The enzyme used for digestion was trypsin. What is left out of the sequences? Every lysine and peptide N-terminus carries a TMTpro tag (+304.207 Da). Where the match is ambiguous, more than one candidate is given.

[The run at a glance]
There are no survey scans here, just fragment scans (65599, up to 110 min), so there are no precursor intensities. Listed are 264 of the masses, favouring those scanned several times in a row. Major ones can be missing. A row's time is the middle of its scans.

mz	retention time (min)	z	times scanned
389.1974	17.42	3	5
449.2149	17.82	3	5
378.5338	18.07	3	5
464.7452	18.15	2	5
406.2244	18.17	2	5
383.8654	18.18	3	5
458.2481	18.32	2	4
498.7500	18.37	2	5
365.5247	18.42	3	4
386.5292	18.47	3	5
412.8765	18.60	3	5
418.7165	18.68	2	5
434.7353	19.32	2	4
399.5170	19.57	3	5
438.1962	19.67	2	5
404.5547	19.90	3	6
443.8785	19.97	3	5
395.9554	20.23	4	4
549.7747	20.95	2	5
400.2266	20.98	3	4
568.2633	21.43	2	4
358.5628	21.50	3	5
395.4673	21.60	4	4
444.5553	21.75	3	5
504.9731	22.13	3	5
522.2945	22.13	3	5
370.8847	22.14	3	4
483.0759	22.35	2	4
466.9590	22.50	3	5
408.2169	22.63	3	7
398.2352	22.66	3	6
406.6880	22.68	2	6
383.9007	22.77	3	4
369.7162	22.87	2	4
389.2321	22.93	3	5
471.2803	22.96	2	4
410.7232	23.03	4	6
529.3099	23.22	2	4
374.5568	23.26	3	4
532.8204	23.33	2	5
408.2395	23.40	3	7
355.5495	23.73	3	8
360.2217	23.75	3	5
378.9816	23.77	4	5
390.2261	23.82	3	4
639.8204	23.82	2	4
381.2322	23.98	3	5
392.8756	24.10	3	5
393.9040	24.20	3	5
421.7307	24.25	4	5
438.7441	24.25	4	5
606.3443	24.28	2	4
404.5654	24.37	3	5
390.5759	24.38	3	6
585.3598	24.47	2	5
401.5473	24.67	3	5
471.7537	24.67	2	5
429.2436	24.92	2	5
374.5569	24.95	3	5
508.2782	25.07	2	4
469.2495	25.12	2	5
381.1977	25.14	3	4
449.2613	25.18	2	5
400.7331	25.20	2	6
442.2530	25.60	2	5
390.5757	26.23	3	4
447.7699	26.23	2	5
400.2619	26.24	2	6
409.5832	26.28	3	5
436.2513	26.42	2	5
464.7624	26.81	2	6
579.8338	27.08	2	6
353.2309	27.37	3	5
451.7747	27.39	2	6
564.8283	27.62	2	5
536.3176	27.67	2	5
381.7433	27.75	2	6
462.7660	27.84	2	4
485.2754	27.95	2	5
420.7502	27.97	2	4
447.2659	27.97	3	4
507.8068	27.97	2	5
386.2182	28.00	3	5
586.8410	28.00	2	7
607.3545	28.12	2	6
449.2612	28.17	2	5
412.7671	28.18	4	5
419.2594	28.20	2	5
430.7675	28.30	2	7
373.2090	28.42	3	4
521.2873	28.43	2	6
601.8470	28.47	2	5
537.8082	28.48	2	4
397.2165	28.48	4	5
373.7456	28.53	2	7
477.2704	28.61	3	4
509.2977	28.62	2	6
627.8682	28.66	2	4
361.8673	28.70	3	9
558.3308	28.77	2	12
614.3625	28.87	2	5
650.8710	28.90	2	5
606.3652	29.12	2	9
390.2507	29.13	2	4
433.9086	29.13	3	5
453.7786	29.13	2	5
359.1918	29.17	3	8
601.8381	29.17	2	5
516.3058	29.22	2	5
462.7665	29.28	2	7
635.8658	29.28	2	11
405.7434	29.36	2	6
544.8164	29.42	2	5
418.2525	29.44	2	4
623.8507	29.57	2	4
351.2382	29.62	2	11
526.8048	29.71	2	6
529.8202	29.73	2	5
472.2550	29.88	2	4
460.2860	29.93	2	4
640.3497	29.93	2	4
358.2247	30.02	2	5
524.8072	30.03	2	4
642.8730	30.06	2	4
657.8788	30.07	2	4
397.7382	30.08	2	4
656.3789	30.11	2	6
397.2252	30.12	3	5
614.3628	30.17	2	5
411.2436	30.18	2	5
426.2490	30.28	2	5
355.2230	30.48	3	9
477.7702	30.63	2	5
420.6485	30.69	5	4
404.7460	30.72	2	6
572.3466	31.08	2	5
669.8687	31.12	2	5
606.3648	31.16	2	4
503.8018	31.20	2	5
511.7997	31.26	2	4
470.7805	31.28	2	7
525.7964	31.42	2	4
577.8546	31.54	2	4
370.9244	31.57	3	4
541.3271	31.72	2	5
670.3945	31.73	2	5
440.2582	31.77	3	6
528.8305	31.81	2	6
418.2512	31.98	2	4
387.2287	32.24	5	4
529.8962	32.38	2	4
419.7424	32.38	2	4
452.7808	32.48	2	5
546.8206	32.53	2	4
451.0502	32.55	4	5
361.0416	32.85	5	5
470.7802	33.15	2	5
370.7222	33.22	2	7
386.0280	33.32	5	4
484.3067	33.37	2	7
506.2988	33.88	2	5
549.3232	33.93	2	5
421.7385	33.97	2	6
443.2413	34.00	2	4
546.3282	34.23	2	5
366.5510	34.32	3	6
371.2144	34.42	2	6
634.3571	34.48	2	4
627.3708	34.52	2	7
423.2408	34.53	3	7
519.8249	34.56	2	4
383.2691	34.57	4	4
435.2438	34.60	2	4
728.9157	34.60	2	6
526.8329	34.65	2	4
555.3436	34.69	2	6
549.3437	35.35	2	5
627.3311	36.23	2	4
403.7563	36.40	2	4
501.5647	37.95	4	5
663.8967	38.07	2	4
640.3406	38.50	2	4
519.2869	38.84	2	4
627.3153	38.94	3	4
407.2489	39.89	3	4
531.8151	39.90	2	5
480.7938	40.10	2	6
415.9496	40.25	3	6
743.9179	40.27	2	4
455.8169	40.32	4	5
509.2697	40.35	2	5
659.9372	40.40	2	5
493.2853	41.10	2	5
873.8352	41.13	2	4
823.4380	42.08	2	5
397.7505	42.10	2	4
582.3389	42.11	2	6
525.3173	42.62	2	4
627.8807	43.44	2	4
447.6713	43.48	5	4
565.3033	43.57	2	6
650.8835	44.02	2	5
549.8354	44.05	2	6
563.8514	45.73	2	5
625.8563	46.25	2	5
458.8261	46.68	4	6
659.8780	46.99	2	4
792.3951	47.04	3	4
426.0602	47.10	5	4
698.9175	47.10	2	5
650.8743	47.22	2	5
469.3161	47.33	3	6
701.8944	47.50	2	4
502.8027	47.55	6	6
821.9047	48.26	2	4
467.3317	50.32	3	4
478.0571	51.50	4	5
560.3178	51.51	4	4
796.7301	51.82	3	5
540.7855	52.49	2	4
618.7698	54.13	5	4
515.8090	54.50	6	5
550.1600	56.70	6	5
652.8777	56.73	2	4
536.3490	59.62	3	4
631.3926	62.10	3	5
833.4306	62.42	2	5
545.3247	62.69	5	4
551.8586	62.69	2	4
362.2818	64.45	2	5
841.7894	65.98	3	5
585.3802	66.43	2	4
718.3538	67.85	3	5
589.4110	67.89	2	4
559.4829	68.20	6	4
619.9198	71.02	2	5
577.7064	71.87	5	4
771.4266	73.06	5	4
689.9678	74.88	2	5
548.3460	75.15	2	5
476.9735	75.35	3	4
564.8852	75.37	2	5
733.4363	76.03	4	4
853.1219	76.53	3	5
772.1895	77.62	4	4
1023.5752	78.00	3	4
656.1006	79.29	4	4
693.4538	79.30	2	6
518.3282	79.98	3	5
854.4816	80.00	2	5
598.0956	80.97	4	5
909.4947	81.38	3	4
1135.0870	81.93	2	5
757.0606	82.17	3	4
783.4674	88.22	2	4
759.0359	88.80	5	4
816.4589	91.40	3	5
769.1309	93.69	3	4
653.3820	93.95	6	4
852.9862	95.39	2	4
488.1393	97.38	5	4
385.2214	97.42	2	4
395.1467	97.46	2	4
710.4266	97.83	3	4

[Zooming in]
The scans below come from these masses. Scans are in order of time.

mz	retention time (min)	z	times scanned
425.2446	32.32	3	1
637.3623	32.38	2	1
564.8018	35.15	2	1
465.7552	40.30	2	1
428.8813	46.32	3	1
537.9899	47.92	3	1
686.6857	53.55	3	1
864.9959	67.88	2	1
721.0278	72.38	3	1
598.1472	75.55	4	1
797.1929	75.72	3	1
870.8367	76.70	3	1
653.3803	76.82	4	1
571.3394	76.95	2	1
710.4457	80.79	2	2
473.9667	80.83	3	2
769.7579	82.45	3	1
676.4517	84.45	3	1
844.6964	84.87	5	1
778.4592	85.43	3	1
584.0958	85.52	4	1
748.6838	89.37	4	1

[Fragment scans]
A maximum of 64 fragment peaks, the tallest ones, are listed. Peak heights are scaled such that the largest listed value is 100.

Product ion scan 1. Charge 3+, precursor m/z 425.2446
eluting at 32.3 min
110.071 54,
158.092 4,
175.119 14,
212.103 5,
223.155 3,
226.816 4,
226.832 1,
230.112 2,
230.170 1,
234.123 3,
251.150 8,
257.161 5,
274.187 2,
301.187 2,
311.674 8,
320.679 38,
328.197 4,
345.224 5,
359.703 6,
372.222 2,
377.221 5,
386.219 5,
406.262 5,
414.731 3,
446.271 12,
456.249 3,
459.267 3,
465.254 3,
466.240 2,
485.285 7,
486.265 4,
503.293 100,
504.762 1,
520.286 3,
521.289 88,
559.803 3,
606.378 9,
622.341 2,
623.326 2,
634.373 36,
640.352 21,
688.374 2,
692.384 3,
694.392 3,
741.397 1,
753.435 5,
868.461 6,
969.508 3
Candidate peptides:
  TDLHGTAVR (confident)
Annotated peaks: 110.071 (imm(H)), 158.092 (y1-NH3), 175.119 (y1), 212.103 (int. GTA-H2O), 223.155 (int. LH-CO), 230.112 (int. GTA), 251.150 (int. LH), 257.161 (y2-NH3), 274.187 (y2), 311.674 (y6-H2O 2+), 320.679 (y6 2+), 328.197 (y3-NH3), 345.224 (y3), 377.221 (y7 2+), 386.219 (b4 2+), 406.262 (b1), 414.731 (b5 2+), 446.271 (y4), 456.249 (b6-H2O 2+), 465.254 (b6 2+), 485.285 (y5-H2O), 486.265 (y5-NH3), 503.293 (y5), 521.289 (b2), 606.378 (a3), 622.341 (y6-H2O), 623.326 (y6-NH3), 634.373 (b3), 640.352 (y6), 753.435 (y7), 868.461 (y8)

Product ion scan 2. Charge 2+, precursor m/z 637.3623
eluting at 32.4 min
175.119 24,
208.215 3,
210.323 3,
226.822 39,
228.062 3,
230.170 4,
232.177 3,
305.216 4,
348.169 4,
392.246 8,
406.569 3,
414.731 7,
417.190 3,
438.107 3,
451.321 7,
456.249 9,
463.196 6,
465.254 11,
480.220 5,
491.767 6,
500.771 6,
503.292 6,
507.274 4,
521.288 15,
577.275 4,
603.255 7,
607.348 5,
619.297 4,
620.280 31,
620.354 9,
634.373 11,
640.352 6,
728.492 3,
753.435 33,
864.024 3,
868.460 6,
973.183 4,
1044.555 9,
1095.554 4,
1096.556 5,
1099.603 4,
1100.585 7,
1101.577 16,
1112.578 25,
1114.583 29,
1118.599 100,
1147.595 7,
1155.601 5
Same neutral mass as scan 1, at another charge and at about the same time. Recurring here: scan 1's b3, b5 2+, b6 2+, y1, y5, y6, y7 and y8.
Candidate peptides:
  TDLHGTAVR (confident)
Annotated peaks: 175.119 (y1), 305.216 (tag ion), 414.731 (b5 2+), 456.249 (b6-H2O 2+), 465.254 (b6 2+), 491.767 (b7-H2O 2+), 500.771 (b7 2+), 503.292 (y5), 521.288 (b2), 634.373 (b3), 640.352 (y6), 753.435 (y7), 868.460 (y8), 1099.603 (b8)

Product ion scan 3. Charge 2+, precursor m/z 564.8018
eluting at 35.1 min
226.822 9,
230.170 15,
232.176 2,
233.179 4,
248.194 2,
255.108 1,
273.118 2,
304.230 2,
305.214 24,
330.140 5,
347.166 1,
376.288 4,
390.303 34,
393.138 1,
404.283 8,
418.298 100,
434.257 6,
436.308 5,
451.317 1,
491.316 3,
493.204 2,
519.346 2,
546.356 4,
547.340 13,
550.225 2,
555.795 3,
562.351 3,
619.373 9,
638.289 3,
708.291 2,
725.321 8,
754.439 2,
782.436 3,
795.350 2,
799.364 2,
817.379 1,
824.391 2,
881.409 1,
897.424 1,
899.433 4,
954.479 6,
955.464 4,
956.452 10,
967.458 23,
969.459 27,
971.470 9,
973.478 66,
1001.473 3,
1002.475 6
Candidate peptides:
  VSAGYGDR (probable)
Annotated peaks: 273.118 (y2-NH3), 305.214 (tag ion), 330.140 (y3-NH3), 347.166 (y3), 376.288 (a1), 404.283 (b1), 491.316 (b2), 493.204 (y4-NH3), 550.225 (y5-NH3), 555.795 (parent-H2O 2+), 562.351 (b3), 619.373 (b4), 638.289 (y6), 708.291 (y7-NH3), 725.321 (y7), 754.439 (a5), 782.436 (b5), 954.479 (b7)

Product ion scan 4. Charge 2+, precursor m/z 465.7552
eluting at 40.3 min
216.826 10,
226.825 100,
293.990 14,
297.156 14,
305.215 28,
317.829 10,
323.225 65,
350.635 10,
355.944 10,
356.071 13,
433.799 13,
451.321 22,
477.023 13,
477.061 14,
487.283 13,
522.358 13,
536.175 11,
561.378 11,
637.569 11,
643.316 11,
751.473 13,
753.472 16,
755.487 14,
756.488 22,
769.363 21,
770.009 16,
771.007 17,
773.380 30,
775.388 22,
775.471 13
Candidate peptides: unknown

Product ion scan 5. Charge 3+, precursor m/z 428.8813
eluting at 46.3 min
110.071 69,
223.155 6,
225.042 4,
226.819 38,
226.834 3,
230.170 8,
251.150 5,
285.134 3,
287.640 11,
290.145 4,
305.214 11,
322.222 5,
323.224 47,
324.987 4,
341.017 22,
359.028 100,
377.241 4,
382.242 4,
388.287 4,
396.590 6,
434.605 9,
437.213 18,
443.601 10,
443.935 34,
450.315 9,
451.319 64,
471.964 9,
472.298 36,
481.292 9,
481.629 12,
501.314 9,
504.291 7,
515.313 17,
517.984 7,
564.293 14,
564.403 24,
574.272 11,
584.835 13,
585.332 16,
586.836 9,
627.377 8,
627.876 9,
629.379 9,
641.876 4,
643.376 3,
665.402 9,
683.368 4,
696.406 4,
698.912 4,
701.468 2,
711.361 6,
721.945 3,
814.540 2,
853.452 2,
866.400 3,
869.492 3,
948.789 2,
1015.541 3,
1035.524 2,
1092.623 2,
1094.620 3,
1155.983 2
Candidate peptides:
  DGSFHFDR (probable)
Annotated peaks: 110.071 (imm(H)), 287.640 (y4 2+), 290.145 (y2), 305.214 (tag ion), 437.213 (y3), 564.293 (b3), 574.272 (y4), 683.368 (a4), 711.361 (b4)

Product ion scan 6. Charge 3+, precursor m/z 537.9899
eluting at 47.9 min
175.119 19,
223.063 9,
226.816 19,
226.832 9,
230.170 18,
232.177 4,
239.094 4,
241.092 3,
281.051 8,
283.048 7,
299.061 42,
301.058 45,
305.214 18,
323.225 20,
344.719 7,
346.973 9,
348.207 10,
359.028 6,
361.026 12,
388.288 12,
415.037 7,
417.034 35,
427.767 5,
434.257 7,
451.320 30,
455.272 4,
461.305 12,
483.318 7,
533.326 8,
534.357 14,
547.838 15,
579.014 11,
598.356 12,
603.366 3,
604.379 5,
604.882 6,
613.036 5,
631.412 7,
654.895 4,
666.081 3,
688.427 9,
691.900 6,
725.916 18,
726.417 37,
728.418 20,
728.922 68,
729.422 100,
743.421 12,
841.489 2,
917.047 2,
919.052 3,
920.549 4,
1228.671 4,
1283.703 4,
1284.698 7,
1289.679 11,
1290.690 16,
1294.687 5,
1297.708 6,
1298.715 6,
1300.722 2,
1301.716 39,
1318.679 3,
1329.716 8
Candidate peptides:
  EVKELTER (probable)
Annotated peaks: 175.119 (y1), 305.214 (tag ion), 434.257 (b1), 483.318 (b3 2+), 533.326 (b2), 547.838 (b4 2+), 604.379 (b5 2+), 604.882 (b5 2+ isotope)

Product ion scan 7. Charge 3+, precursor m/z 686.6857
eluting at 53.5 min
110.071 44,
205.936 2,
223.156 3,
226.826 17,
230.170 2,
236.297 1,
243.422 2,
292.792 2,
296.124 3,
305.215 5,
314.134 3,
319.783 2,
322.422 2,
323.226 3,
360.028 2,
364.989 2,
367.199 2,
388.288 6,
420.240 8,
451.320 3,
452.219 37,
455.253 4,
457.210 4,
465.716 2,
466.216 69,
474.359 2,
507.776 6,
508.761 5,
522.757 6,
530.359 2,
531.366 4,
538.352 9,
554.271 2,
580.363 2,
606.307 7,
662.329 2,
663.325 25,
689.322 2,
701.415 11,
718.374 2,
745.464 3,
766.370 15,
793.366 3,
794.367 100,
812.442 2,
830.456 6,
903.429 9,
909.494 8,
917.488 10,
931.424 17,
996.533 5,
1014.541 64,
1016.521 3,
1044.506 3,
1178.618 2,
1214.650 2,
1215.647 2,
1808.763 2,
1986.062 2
Candidate peptides:
  DGEGMHIPSEYKS (confident)
Annotated peaks: 110.071 (imm(H)), 296.124 (int. PSE-H2O), 305.215 (tag ion), 314.134 (int. PSE), 420.240 (b1), 457.210 (b6-H2O 2+), 466.216 (b6 2+), 507.776 (y6 2+), 522.757 (b7 2+), 538.352 (y2), 606.307 (b3), 663.325 (b4), 701.415 (y3), 766.370 (a5), 794.367 (b5), 812.442 (y4-H2O), 830.456 (y4), 903.429 (a6), 909.494 (int. PSEYK), 917.488 (y5), 931.424 (b6), 996.533 (y6-H2O), 1014.541 (y6), 1044.506 (b7)

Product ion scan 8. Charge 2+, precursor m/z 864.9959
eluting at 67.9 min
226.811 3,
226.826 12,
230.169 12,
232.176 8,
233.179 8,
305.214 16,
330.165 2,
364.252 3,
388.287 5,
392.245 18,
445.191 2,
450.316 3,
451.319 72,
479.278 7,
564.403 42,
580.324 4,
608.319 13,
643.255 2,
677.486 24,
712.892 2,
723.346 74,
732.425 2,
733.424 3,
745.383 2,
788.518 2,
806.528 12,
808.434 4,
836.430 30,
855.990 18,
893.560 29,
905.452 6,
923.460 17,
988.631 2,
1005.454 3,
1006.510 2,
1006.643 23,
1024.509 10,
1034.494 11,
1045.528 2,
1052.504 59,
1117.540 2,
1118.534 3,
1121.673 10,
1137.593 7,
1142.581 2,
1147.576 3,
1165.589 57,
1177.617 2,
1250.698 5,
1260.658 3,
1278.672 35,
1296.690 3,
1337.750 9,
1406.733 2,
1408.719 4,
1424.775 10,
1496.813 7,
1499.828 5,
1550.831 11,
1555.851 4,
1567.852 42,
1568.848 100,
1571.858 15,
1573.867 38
Candidate peptides:
  SSEDISEIIK (confident)
Annotated peaks: 305.214 (tag ion), 330.165 (int. ISE), 364.252 (a1), 392.245 (b1), 445.191 (int. SEDI), 451.319 (y1), 479.278 (b2), 564.403 (y2), 580.324 (a3), 608.319 (b3), 677.486 (y3), 723.346 (b4), 788.518 (y4-H2O), 806.528 (y4), 808.434 (a5), 836.430 (b5), 855.990 (parent-H2O 2+), 893.560 (y5), 905.452 (b6-H2O), 923.460 (b6), 988.631 (y6-H2O), 1006.643 (y6), 1024.509 (a7), 1034.494 (b7-H2O), 1052.504 (b7), 1121.673 (y7), 1137.593 (a8), 1147.576 (b8-H2O), 1165.589 (b8), 1260.658 (b9-H2O), 1278.672 (b9), 1337.750 (y9)

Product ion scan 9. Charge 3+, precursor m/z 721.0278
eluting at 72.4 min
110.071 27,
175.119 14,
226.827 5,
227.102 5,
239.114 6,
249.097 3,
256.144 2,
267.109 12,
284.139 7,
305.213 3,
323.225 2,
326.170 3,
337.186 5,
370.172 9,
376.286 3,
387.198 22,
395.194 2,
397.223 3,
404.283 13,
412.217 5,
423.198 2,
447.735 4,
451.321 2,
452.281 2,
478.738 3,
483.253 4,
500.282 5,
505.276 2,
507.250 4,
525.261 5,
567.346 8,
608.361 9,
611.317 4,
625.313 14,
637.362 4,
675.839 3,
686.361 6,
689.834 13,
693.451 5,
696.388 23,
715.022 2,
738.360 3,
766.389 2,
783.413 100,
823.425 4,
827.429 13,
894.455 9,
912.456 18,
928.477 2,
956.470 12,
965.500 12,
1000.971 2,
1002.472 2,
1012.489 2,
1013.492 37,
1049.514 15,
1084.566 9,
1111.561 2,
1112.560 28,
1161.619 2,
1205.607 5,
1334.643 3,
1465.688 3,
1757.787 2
Candidate peptides:
  VYEMEGVHEPWIPDR (confident)
Annotated peaks: 110.071 (imm(H)), 175.119 (y1), 227.102 (int. EP), 239.114 (int. HE-CO), 249.097 (int. HE-H2O), 256.144 (int. PW-CO), 267.109 (int. HE), 284.139 (int. PW), 305.213 (tag ion), 326.170 (int. IPD), 370.172 (y3-NH3), 376.286 (a1), 387.198 (y3), 397.223 (int. PWI), 404.283 (b1), 423.198 (int. EGVH), 483.253 (y4-NH3), 500.282 (y4), 525.261 (y8 2+), 567.346 (b2), 625.313 (b8 2+), 686.361 (y5), 689.834 (b9 2+), 696.388 (b3), 715.022 (parent-H2O 3+), 738.360 (b10 2+), 766.389 (y6-NH3), 783.413 (y6), 827.429 (b4), 912.456 (y7), 928.477 (a5), 956.470 (b5), 1013.492 (b6), 1049.514 (y8), 1084.566 (a7), 1112.560 (b7), 1205.607 (y10), 1334.643 (y11), 1465.688 (y12), 1757.787 (y14)

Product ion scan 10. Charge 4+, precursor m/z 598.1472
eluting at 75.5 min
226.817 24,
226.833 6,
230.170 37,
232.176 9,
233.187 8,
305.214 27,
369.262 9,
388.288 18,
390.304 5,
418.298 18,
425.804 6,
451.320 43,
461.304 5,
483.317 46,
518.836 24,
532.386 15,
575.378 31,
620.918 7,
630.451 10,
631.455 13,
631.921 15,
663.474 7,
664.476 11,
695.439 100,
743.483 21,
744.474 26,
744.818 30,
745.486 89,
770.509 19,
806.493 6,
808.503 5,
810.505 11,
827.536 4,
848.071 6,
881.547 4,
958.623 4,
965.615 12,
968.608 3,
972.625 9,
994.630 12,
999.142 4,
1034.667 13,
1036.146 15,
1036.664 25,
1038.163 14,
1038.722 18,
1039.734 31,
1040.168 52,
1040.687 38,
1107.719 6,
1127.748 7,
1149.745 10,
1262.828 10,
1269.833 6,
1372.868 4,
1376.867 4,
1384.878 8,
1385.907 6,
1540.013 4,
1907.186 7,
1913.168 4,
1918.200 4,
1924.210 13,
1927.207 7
Candidate peptides:
  KIDAIIKPFK (confident)
Annotated peaks: 305.214 (tag ion), 369.262 (b1 2+), 425.804 (b2 2+), 451.320 (y1), 483.317 (b3 2+), 518.836 (b4 2+), 575.378 (b5 2+), 620.918 (y5 2+), 631.921 (b6 2+), 695.439 (y3), 848.071 (b7 2+), 1036.664 (b4), 1127.748 (y4), 1149.745 (b5), 1262.828 (b6)

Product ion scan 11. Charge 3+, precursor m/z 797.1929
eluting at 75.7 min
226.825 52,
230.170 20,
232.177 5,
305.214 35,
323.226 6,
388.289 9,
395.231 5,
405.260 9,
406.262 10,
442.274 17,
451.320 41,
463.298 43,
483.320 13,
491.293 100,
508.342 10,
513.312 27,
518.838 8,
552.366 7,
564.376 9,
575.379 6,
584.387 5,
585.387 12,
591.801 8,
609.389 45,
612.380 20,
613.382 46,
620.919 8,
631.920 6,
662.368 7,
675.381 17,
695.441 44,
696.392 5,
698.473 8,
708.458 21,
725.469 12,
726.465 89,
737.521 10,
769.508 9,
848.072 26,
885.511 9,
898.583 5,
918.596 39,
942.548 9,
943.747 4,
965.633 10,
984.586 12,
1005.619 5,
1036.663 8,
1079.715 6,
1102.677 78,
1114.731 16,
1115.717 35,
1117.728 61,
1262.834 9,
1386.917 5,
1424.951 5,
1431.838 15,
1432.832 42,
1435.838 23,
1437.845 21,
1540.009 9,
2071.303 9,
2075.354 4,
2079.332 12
Same neutral mass as scan 10, at another charge and at about the same time. Recurring here: that scan's b4 2+, b5 2+, b6, b6 2+, b7 2+, y1, y3 and y5 2+.
Candidate peptides:
  KIDAIIKPFK (confident)
Annotated peaks: 305.214 (tag ion), 451.320 (y1), 483.320 (b3 2+), 518.838 (b4 2+), 564.376 (y4 2+), 575.379 (b5 2+), 620.919 (y5 2+), 631.920 (b6 2+), 695.441 (y3), 737.521 (b1), 848.072 (b7 2+), 965.633 (b3), 1036.663 (b4), 1262.834 (b6), 1424.951 (y7)
Probably co-isolated: WPSPLVGTK, 2+, precursor 796.99. Ions: 552.366 (y2), 609.389 (y3), 675.381 (b3), 708.458 (y4), 885.511 (b5), 918.596 (y6), 984.586 (b6), 1102.677 (y8)

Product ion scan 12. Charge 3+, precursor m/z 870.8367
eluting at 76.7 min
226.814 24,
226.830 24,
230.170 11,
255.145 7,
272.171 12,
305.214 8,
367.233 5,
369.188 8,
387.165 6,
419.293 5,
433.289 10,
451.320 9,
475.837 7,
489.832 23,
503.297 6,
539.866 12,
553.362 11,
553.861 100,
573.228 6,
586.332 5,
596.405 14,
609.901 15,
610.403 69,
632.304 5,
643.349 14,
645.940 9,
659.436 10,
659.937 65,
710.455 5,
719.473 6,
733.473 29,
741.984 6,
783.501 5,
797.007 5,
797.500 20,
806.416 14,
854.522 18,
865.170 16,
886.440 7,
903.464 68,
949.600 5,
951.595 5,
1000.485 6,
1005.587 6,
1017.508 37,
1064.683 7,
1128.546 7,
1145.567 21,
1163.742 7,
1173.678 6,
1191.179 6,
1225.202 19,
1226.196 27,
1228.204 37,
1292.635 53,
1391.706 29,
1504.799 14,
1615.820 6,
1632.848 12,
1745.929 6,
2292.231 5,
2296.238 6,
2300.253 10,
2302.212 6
Candidate peptides:
  QKIQIVFQNPYGSLNPR (confident)
Annotated peaks: 255.145 (y2-NH3), 272.171 (y2), 305.214 (tag ion), 369.188 (y3-NH3), 433.289 (b2 2+), 489.832 (b3 2+), 553.861 (b4 2+), 586.332 (y5), 610.403 (b5 2+), 632.304 (int. PYGSLN), 643.349 (y6), 659.937 (b6 2+), 733.473 (b7 2+), 797.500 (b8 2+), 806.416 (y7), 854.522 (b9 2+), 886.440 (y8-NH3), 903.464 (y8), 1000.485 (y9-NH3), 1017.508 (y9), 1128.546 (y10-NH3), 1145.567 (y10), 1292.635 (y11), 1391.706 (y12), 1504.799 (y13), 1615.820 (y14-NH3), 1632.848 (y14), 1745.929 (y15)

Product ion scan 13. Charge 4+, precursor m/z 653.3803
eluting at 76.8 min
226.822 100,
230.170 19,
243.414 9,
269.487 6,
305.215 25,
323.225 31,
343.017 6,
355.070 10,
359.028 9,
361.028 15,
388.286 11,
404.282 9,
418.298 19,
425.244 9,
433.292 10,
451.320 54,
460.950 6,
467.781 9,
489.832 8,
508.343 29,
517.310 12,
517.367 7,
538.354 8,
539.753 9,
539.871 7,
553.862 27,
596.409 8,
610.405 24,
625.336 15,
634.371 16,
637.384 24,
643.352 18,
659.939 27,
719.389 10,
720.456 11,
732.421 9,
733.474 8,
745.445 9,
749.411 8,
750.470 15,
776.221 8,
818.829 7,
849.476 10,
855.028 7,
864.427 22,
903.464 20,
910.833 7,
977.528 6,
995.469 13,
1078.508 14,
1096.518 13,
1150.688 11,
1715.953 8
The same neutral mass as scan 12, at another charge and at about the same time. Recurring here: that scan's b2 2+, b3 2+, b4 2+, b5 2+, b6 2+, b7 2+, y6 and y8.
Candidate peptides:
  QKIQIVFQNPYGSLNPR (confident)
Annotated peaks: 305.215 (tag ion), 433.292 (b2 2+), 489.832 (b3 2+), 553.862 (b4 2+), 610.405 (b5 2+), 625.336 (y6-H2O), 643.352 (y6), 659.939 (b6 2+), 733.474 (b7 2+), 903.464 (y8)

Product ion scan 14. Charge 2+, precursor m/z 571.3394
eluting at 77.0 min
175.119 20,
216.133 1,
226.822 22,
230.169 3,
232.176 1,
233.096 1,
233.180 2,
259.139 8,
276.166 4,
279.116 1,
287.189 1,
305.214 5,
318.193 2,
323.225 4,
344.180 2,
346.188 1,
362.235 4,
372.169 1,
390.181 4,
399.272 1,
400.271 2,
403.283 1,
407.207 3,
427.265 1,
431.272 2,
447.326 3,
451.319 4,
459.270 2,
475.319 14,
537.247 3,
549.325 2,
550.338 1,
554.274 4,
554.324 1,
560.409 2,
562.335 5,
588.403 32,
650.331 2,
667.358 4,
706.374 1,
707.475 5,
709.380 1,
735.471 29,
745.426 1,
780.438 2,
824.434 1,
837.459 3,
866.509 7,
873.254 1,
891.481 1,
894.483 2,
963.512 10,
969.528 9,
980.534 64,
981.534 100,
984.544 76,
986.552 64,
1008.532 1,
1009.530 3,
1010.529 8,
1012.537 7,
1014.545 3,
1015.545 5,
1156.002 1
Candidate peptides:
  GLLFMTR (confident)
Annotated peaks: 175.119 (y1), 259.139 (y2-NH3), 276.166 (y2), 305.214 (tag ion), 362.235 (b1), 390.181 (y3-NH3), 407.207 (y3), 447.326 (a2), 475.319 (b2), 537.247 (y4-NH3), 554.274 (y4), 560.409 (a3), 562.335 (parent-H2O 2+), 588.403 (b3), 650.331 (y5-NH3), 667.358 (y5), 707.475 (a4), 735.471 (b4), 780.438 (y6), 866.509 (b5)

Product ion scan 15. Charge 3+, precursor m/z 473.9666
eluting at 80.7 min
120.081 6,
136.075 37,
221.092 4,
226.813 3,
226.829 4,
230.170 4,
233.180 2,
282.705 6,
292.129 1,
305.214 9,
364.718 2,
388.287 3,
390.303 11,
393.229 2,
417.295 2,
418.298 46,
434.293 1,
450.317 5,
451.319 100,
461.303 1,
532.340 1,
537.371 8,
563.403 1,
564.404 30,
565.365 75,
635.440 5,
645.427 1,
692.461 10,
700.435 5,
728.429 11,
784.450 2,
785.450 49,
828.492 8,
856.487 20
Candidate peptides:
  LFYGALK (confident)
Annotated peaks: 120.081 (imm(F)), 136.075 (imm(Y)), 221.092 (int. YG), 282.705 (y2 2+), 292.129 (int. YGA), 305.214 (tag ion), 390.303 (a1), 418.298 (b1), 434.293 (y1-NH3), 451.319 (y1), 537.371 (a2), 564.404 (y2), 565.365 (b2), 635.440 (y3), 692.461 (y4), 700.435 (a3), 728.429 (b3), 785.450 (b4), 828.492 (a5), 856.487 (b5)

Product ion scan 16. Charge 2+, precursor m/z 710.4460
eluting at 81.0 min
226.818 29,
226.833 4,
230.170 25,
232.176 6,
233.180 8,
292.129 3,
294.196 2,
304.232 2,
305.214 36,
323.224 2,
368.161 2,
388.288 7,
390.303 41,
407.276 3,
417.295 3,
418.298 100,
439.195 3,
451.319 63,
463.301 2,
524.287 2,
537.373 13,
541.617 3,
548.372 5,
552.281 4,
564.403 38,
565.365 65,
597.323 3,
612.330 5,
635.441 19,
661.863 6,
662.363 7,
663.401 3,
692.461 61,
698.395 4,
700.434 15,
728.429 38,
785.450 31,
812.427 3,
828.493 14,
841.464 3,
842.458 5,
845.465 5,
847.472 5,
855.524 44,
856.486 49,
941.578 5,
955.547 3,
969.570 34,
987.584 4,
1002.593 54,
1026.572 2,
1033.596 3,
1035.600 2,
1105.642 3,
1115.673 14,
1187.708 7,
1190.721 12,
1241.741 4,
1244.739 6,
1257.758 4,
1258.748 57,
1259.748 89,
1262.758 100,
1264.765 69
Same neutral mass as scan 15, at another charge and at about the same time. The peaks in common include scan 15's b2, b3, b4, b5, y1, y2, y3 and y4.
Candidate peptides:
  LFYGALK (confident)
Annotated peaks: 292.129 (int. YGA), 305.214 (tag ion), 368.161 (int. FYG), 390.303 (a1), 418.298 (b1), 439.195 (int. FYGA), 451.319 (y1), 537.373 (a2), 564.403 (y2), 565.365 (b2), 635.441 (y3), 692.461 (y4), 700.434 (a3), 728.429 (b3), 785.450 (b4), 828.493 (a5), 855.524 (y5), 856.486 (b5), 941.578 (a6), 969.570 (b6), 1002.593 (y6)

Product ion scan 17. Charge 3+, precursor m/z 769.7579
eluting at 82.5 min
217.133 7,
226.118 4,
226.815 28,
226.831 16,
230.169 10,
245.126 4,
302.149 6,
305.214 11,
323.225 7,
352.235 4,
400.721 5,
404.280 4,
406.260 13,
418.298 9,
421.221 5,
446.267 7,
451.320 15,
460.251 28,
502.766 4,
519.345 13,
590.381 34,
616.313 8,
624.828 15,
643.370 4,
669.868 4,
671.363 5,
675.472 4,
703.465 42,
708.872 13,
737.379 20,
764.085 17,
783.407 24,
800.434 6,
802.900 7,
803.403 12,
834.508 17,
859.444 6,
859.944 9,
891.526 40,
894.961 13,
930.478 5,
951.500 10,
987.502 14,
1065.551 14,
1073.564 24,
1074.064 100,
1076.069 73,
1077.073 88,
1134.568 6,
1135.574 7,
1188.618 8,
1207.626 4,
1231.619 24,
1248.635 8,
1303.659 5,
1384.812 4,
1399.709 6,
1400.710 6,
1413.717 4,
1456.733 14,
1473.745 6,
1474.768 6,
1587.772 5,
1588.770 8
Candidate peptides:
  TIALMGPAPFGFPSRPSTR (confident)
Annotated peaks: 217.133 (int. PF-CO), 226.118 (int. GPA), 245.126 (int. PF), 302.149 (int. PFG), 305.214 (tag ion), 400.721 (y7 2+), 406.260 (b1), 460.251 (y4), 502.766 (y9 2+), 519.345 (b2), 590.381 (b3), 616.313 (y11-NH3 2+), 624.828 (y11 2+), 675.472 (a4), 703.465 (b4), 708.872 (y13 2+), 737.379 (y14 2+), 764.085 (parent-NH3 3+), 783.407 (y7-NH3), 800.434 (y7), 802.900 (y15 2+), 803.403 (y15 2+ isotope), 834.508 (b5), 859.444 (y16 2+), 859.944 (y16 2+ isotope), 891.526 (b6), 894.961 (y17 2+), 930.478 (y8-NH3), 951.500 (y18 2+), 987.502 (y9-NH3), 1134.568 (y10-NH3), 1135.574 (y10-NH3 isotope), 1231.619 (y11-NH3), 1248.635 (y11), 1399.709 (y13-NH3), 1400.710 (y13-NH3 isotope), 1456.733 (y14-NH3), 1473.745 (y14), 1587.772 (y15-NH3), 1588.770 (y15-NH3 isotope)

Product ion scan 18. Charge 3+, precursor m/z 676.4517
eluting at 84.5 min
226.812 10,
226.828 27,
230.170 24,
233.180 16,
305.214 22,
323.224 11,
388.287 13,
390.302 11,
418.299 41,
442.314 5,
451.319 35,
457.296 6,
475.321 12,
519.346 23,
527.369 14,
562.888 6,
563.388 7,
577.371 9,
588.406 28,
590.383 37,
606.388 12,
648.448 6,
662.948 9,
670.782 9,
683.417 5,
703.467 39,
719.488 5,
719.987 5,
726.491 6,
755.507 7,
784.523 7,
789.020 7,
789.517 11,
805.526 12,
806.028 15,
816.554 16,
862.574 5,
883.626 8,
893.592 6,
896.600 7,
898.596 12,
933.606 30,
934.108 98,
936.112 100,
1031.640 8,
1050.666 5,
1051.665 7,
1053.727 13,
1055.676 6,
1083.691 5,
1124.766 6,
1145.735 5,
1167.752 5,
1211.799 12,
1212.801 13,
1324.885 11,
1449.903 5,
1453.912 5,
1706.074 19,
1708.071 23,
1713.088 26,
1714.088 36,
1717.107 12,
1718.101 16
Candidate peptides:
  LTAILSAGLKK (confident)
Annotated peaks: 305.214 (tag ion), 390.302 (a1), 418.299 (b1), 442.314 (y2 2+), 451.319 (y1), 519.346 (b2), 527.369 (y4 2+), 562.888 (y5 2+), 563.388 (y5 2+ isotope), 590.383 (b3), 662.948 (y7 2+), 670.782 (parent-NH3 3+), 703.467 (b4), 719.488 (y8 2+), 719.987 (y8 2+ isotope), 789.020 (b10 2+), 789.517 (b10 2+ isotope), 805.526 (y10 2+), 806.028 (y10 2+ isotope), 816.554 (b5), 883.626 (y2), 1031.640 (b8), 1053.727 (y4), 1124.766 (y5), 1211.799 (y6), 1212.801 (y6 isotope), 1324.885 (y7)

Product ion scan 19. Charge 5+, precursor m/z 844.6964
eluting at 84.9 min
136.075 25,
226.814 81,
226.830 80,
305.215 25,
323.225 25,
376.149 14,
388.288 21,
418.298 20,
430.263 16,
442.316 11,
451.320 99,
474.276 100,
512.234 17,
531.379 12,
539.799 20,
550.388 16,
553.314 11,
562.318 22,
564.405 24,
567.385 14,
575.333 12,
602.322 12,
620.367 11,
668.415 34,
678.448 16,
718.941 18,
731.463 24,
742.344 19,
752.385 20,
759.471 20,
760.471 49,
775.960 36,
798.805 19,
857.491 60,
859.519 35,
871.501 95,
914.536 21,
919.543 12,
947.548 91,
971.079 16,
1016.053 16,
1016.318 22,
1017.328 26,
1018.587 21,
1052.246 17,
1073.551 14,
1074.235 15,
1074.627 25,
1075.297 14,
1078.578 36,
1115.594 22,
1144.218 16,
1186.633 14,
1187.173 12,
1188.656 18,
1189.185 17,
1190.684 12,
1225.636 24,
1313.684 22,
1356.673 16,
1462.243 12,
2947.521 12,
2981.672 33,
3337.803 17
Candidate peptides:
  LLAEAGYTADKPLTINLLYNTSDLHKK (probable)
Annotated peaks: 136.075 (imm(Y)), 305.215 (tag ion), 418.298 (b1), 442.316 (y2 2+), 451.320 (y1), 531.379 (b2), 567.385 (y4 2+), 668.415 (y6 2+), 718.941 (y7 2+), 731.463 (b4), 775.960 (y8 2+), 857.491 (y9 2+), 859.519 (b6), 871.501 (b11 2+), 1018.587 (b14-NH3 2+), 1074.627 (b15-H2O 2+)

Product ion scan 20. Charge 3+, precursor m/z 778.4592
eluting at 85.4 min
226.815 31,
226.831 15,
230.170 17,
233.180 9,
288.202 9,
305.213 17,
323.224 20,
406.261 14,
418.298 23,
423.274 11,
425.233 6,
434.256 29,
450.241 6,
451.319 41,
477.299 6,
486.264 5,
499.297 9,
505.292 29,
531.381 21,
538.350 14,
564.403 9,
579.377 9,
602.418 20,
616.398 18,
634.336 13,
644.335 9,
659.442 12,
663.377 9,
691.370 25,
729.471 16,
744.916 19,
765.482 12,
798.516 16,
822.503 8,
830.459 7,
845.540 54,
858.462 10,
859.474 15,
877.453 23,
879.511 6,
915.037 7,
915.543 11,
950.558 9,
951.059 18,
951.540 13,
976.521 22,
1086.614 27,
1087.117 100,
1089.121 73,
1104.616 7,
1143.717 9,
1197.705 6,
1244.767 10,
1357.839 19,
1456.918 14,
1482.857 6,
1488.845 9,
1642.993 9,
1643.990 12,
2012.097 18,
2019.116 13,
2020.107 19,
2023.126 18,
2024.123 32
Candidate peptides:
  EAWWVLTAARPPISK (confident)
Annotated peaks: 305.213 (tag ion), 406.261 (a1), 423.274 (y5 2+), 434.256 (b1), 451.319 (y1), 477.299 (a2), 505.292 (b2), 538.350 (y2), 663.377 (a3), 691.370 (b3), 744.916 (b10 2+), 845.540 (y5), 877.453 (b4), 915.037 (y13 2+), 915.543 (y13 2+ isotope), 950.558 (y14 2+), 951.059 (y14 2+ isotope), 976.521 (b5), 1143.717 (y8), 1244.767 (y9), 1357.839 (y10), 1456.918 (y11), 1642.993 (y12), 1643.990 (y12 isotope)

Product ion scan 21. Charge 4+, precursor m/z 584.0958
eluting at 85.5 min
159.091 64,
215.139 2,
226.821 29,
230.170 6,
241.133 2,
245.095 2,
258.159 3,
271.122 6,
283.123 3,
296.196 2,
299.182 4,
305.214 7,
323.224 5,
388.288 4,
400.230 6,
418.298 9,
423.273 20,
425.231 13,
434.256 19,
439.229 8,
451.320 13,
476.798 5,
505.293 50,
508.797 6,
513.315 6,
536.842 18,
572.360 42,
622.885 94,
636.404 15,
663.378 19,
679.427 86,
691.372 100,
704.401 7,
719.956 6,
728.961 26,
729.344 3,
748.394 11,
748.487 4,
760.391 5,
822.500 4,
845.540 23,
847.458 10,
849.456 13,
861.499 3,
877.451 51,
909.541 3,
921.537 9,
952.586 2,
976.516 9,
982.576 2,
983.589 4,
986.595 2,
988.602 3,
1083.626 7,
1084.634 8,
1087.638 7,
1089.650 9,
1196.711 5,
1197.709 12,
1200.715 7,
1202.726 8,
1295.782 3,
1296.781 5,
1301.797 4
The same neutral mass as scan 20, at another charge and at about the same time. Recurring here: that scan's b1, b2, b3, b4, b5, y1, y5 and y5 2+.
Candidate peptides:
  EAWWVLTAARPPISK (confident)
Annotated peaks: 159.091 (imm(W)), 215.139 (int. LT), 299.182 (int. AAR), 305.214 (tag ion), 400.230 (int. TAAR), 423.273 (y5 2+), 434.256 (b1), 451.320 (y1), 505.293 (b2), 536.842 (y7 2+), 572.360 (y8 2+), 622.885 (y9 2+), 663.378 (a3), 679.427 (y10 2+), 691.372 (b3), 719.956 (y11-H2O 2+), 728.961 (y11 2+), 748.487 (y4), 845.540 (y5), 849.456 (a4), 877.451 (b4), 976.516 (b5)

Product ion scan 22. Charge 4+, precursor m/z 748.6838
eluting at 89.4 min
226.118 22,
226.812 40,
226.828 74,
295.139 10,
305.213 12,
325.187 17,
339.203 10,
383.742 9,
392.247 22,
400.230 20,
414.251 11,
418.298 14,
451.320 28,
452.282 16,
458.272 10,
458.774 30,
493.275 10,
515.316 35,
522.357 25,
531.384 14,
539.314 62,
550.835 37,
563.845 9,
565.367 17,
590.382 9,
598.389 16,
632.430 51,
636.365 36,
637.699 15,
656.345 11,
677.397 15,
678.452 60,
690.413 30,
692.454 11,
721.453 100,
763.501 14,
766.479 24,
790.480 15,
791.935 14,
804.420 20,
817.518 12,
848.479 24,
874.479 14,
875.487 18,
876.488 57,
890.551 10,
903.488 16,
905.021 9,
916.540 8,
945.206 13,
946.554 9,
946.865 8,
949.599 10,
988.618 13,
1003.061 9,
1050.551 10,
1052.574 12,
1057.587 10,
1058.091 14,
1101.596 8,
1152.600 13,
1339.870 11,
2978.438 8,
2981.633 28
Candidate peptides: no peptide assigned

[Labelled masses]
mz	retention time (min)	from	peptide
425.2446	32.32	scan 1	TDLHGTAVR
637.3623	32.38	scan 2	TDLHGTAVR
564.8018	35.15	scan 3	VSAGYGDR
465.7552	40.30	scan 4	no label
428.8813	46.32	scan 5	DGSFHFDR
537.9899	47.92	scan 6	EVKELTER
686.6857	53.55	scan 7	DGEGMHIPSEYKS
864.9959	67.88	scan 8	SSEDISEIIK
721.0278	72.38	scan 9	VYEMEGVHEPWIPDR
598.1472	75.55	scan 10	KIDAIIKPFK
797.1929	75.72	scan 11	KIDAIIKPFK
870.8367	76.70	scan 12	QKIQIVFQNPYGSLNPR
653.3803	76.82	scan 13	QKIQIVFQNPYGSLNPR
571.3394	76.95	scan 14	GLLFMTR
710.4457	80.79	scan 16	LFYGALK
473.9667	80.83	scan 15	LFYGALK
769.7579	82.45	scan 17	TIALMGPAPFGFPSRPSTR
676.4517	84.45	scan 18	LTAILSAGLKK
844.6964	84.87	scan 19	LLAEAGYTADKPLTINLLYNTSDLHKK
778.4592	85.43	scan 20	EAWWVLTAARPPISK
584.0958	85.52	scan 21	EAWWVLTAARPPISK
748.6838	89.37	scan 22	no label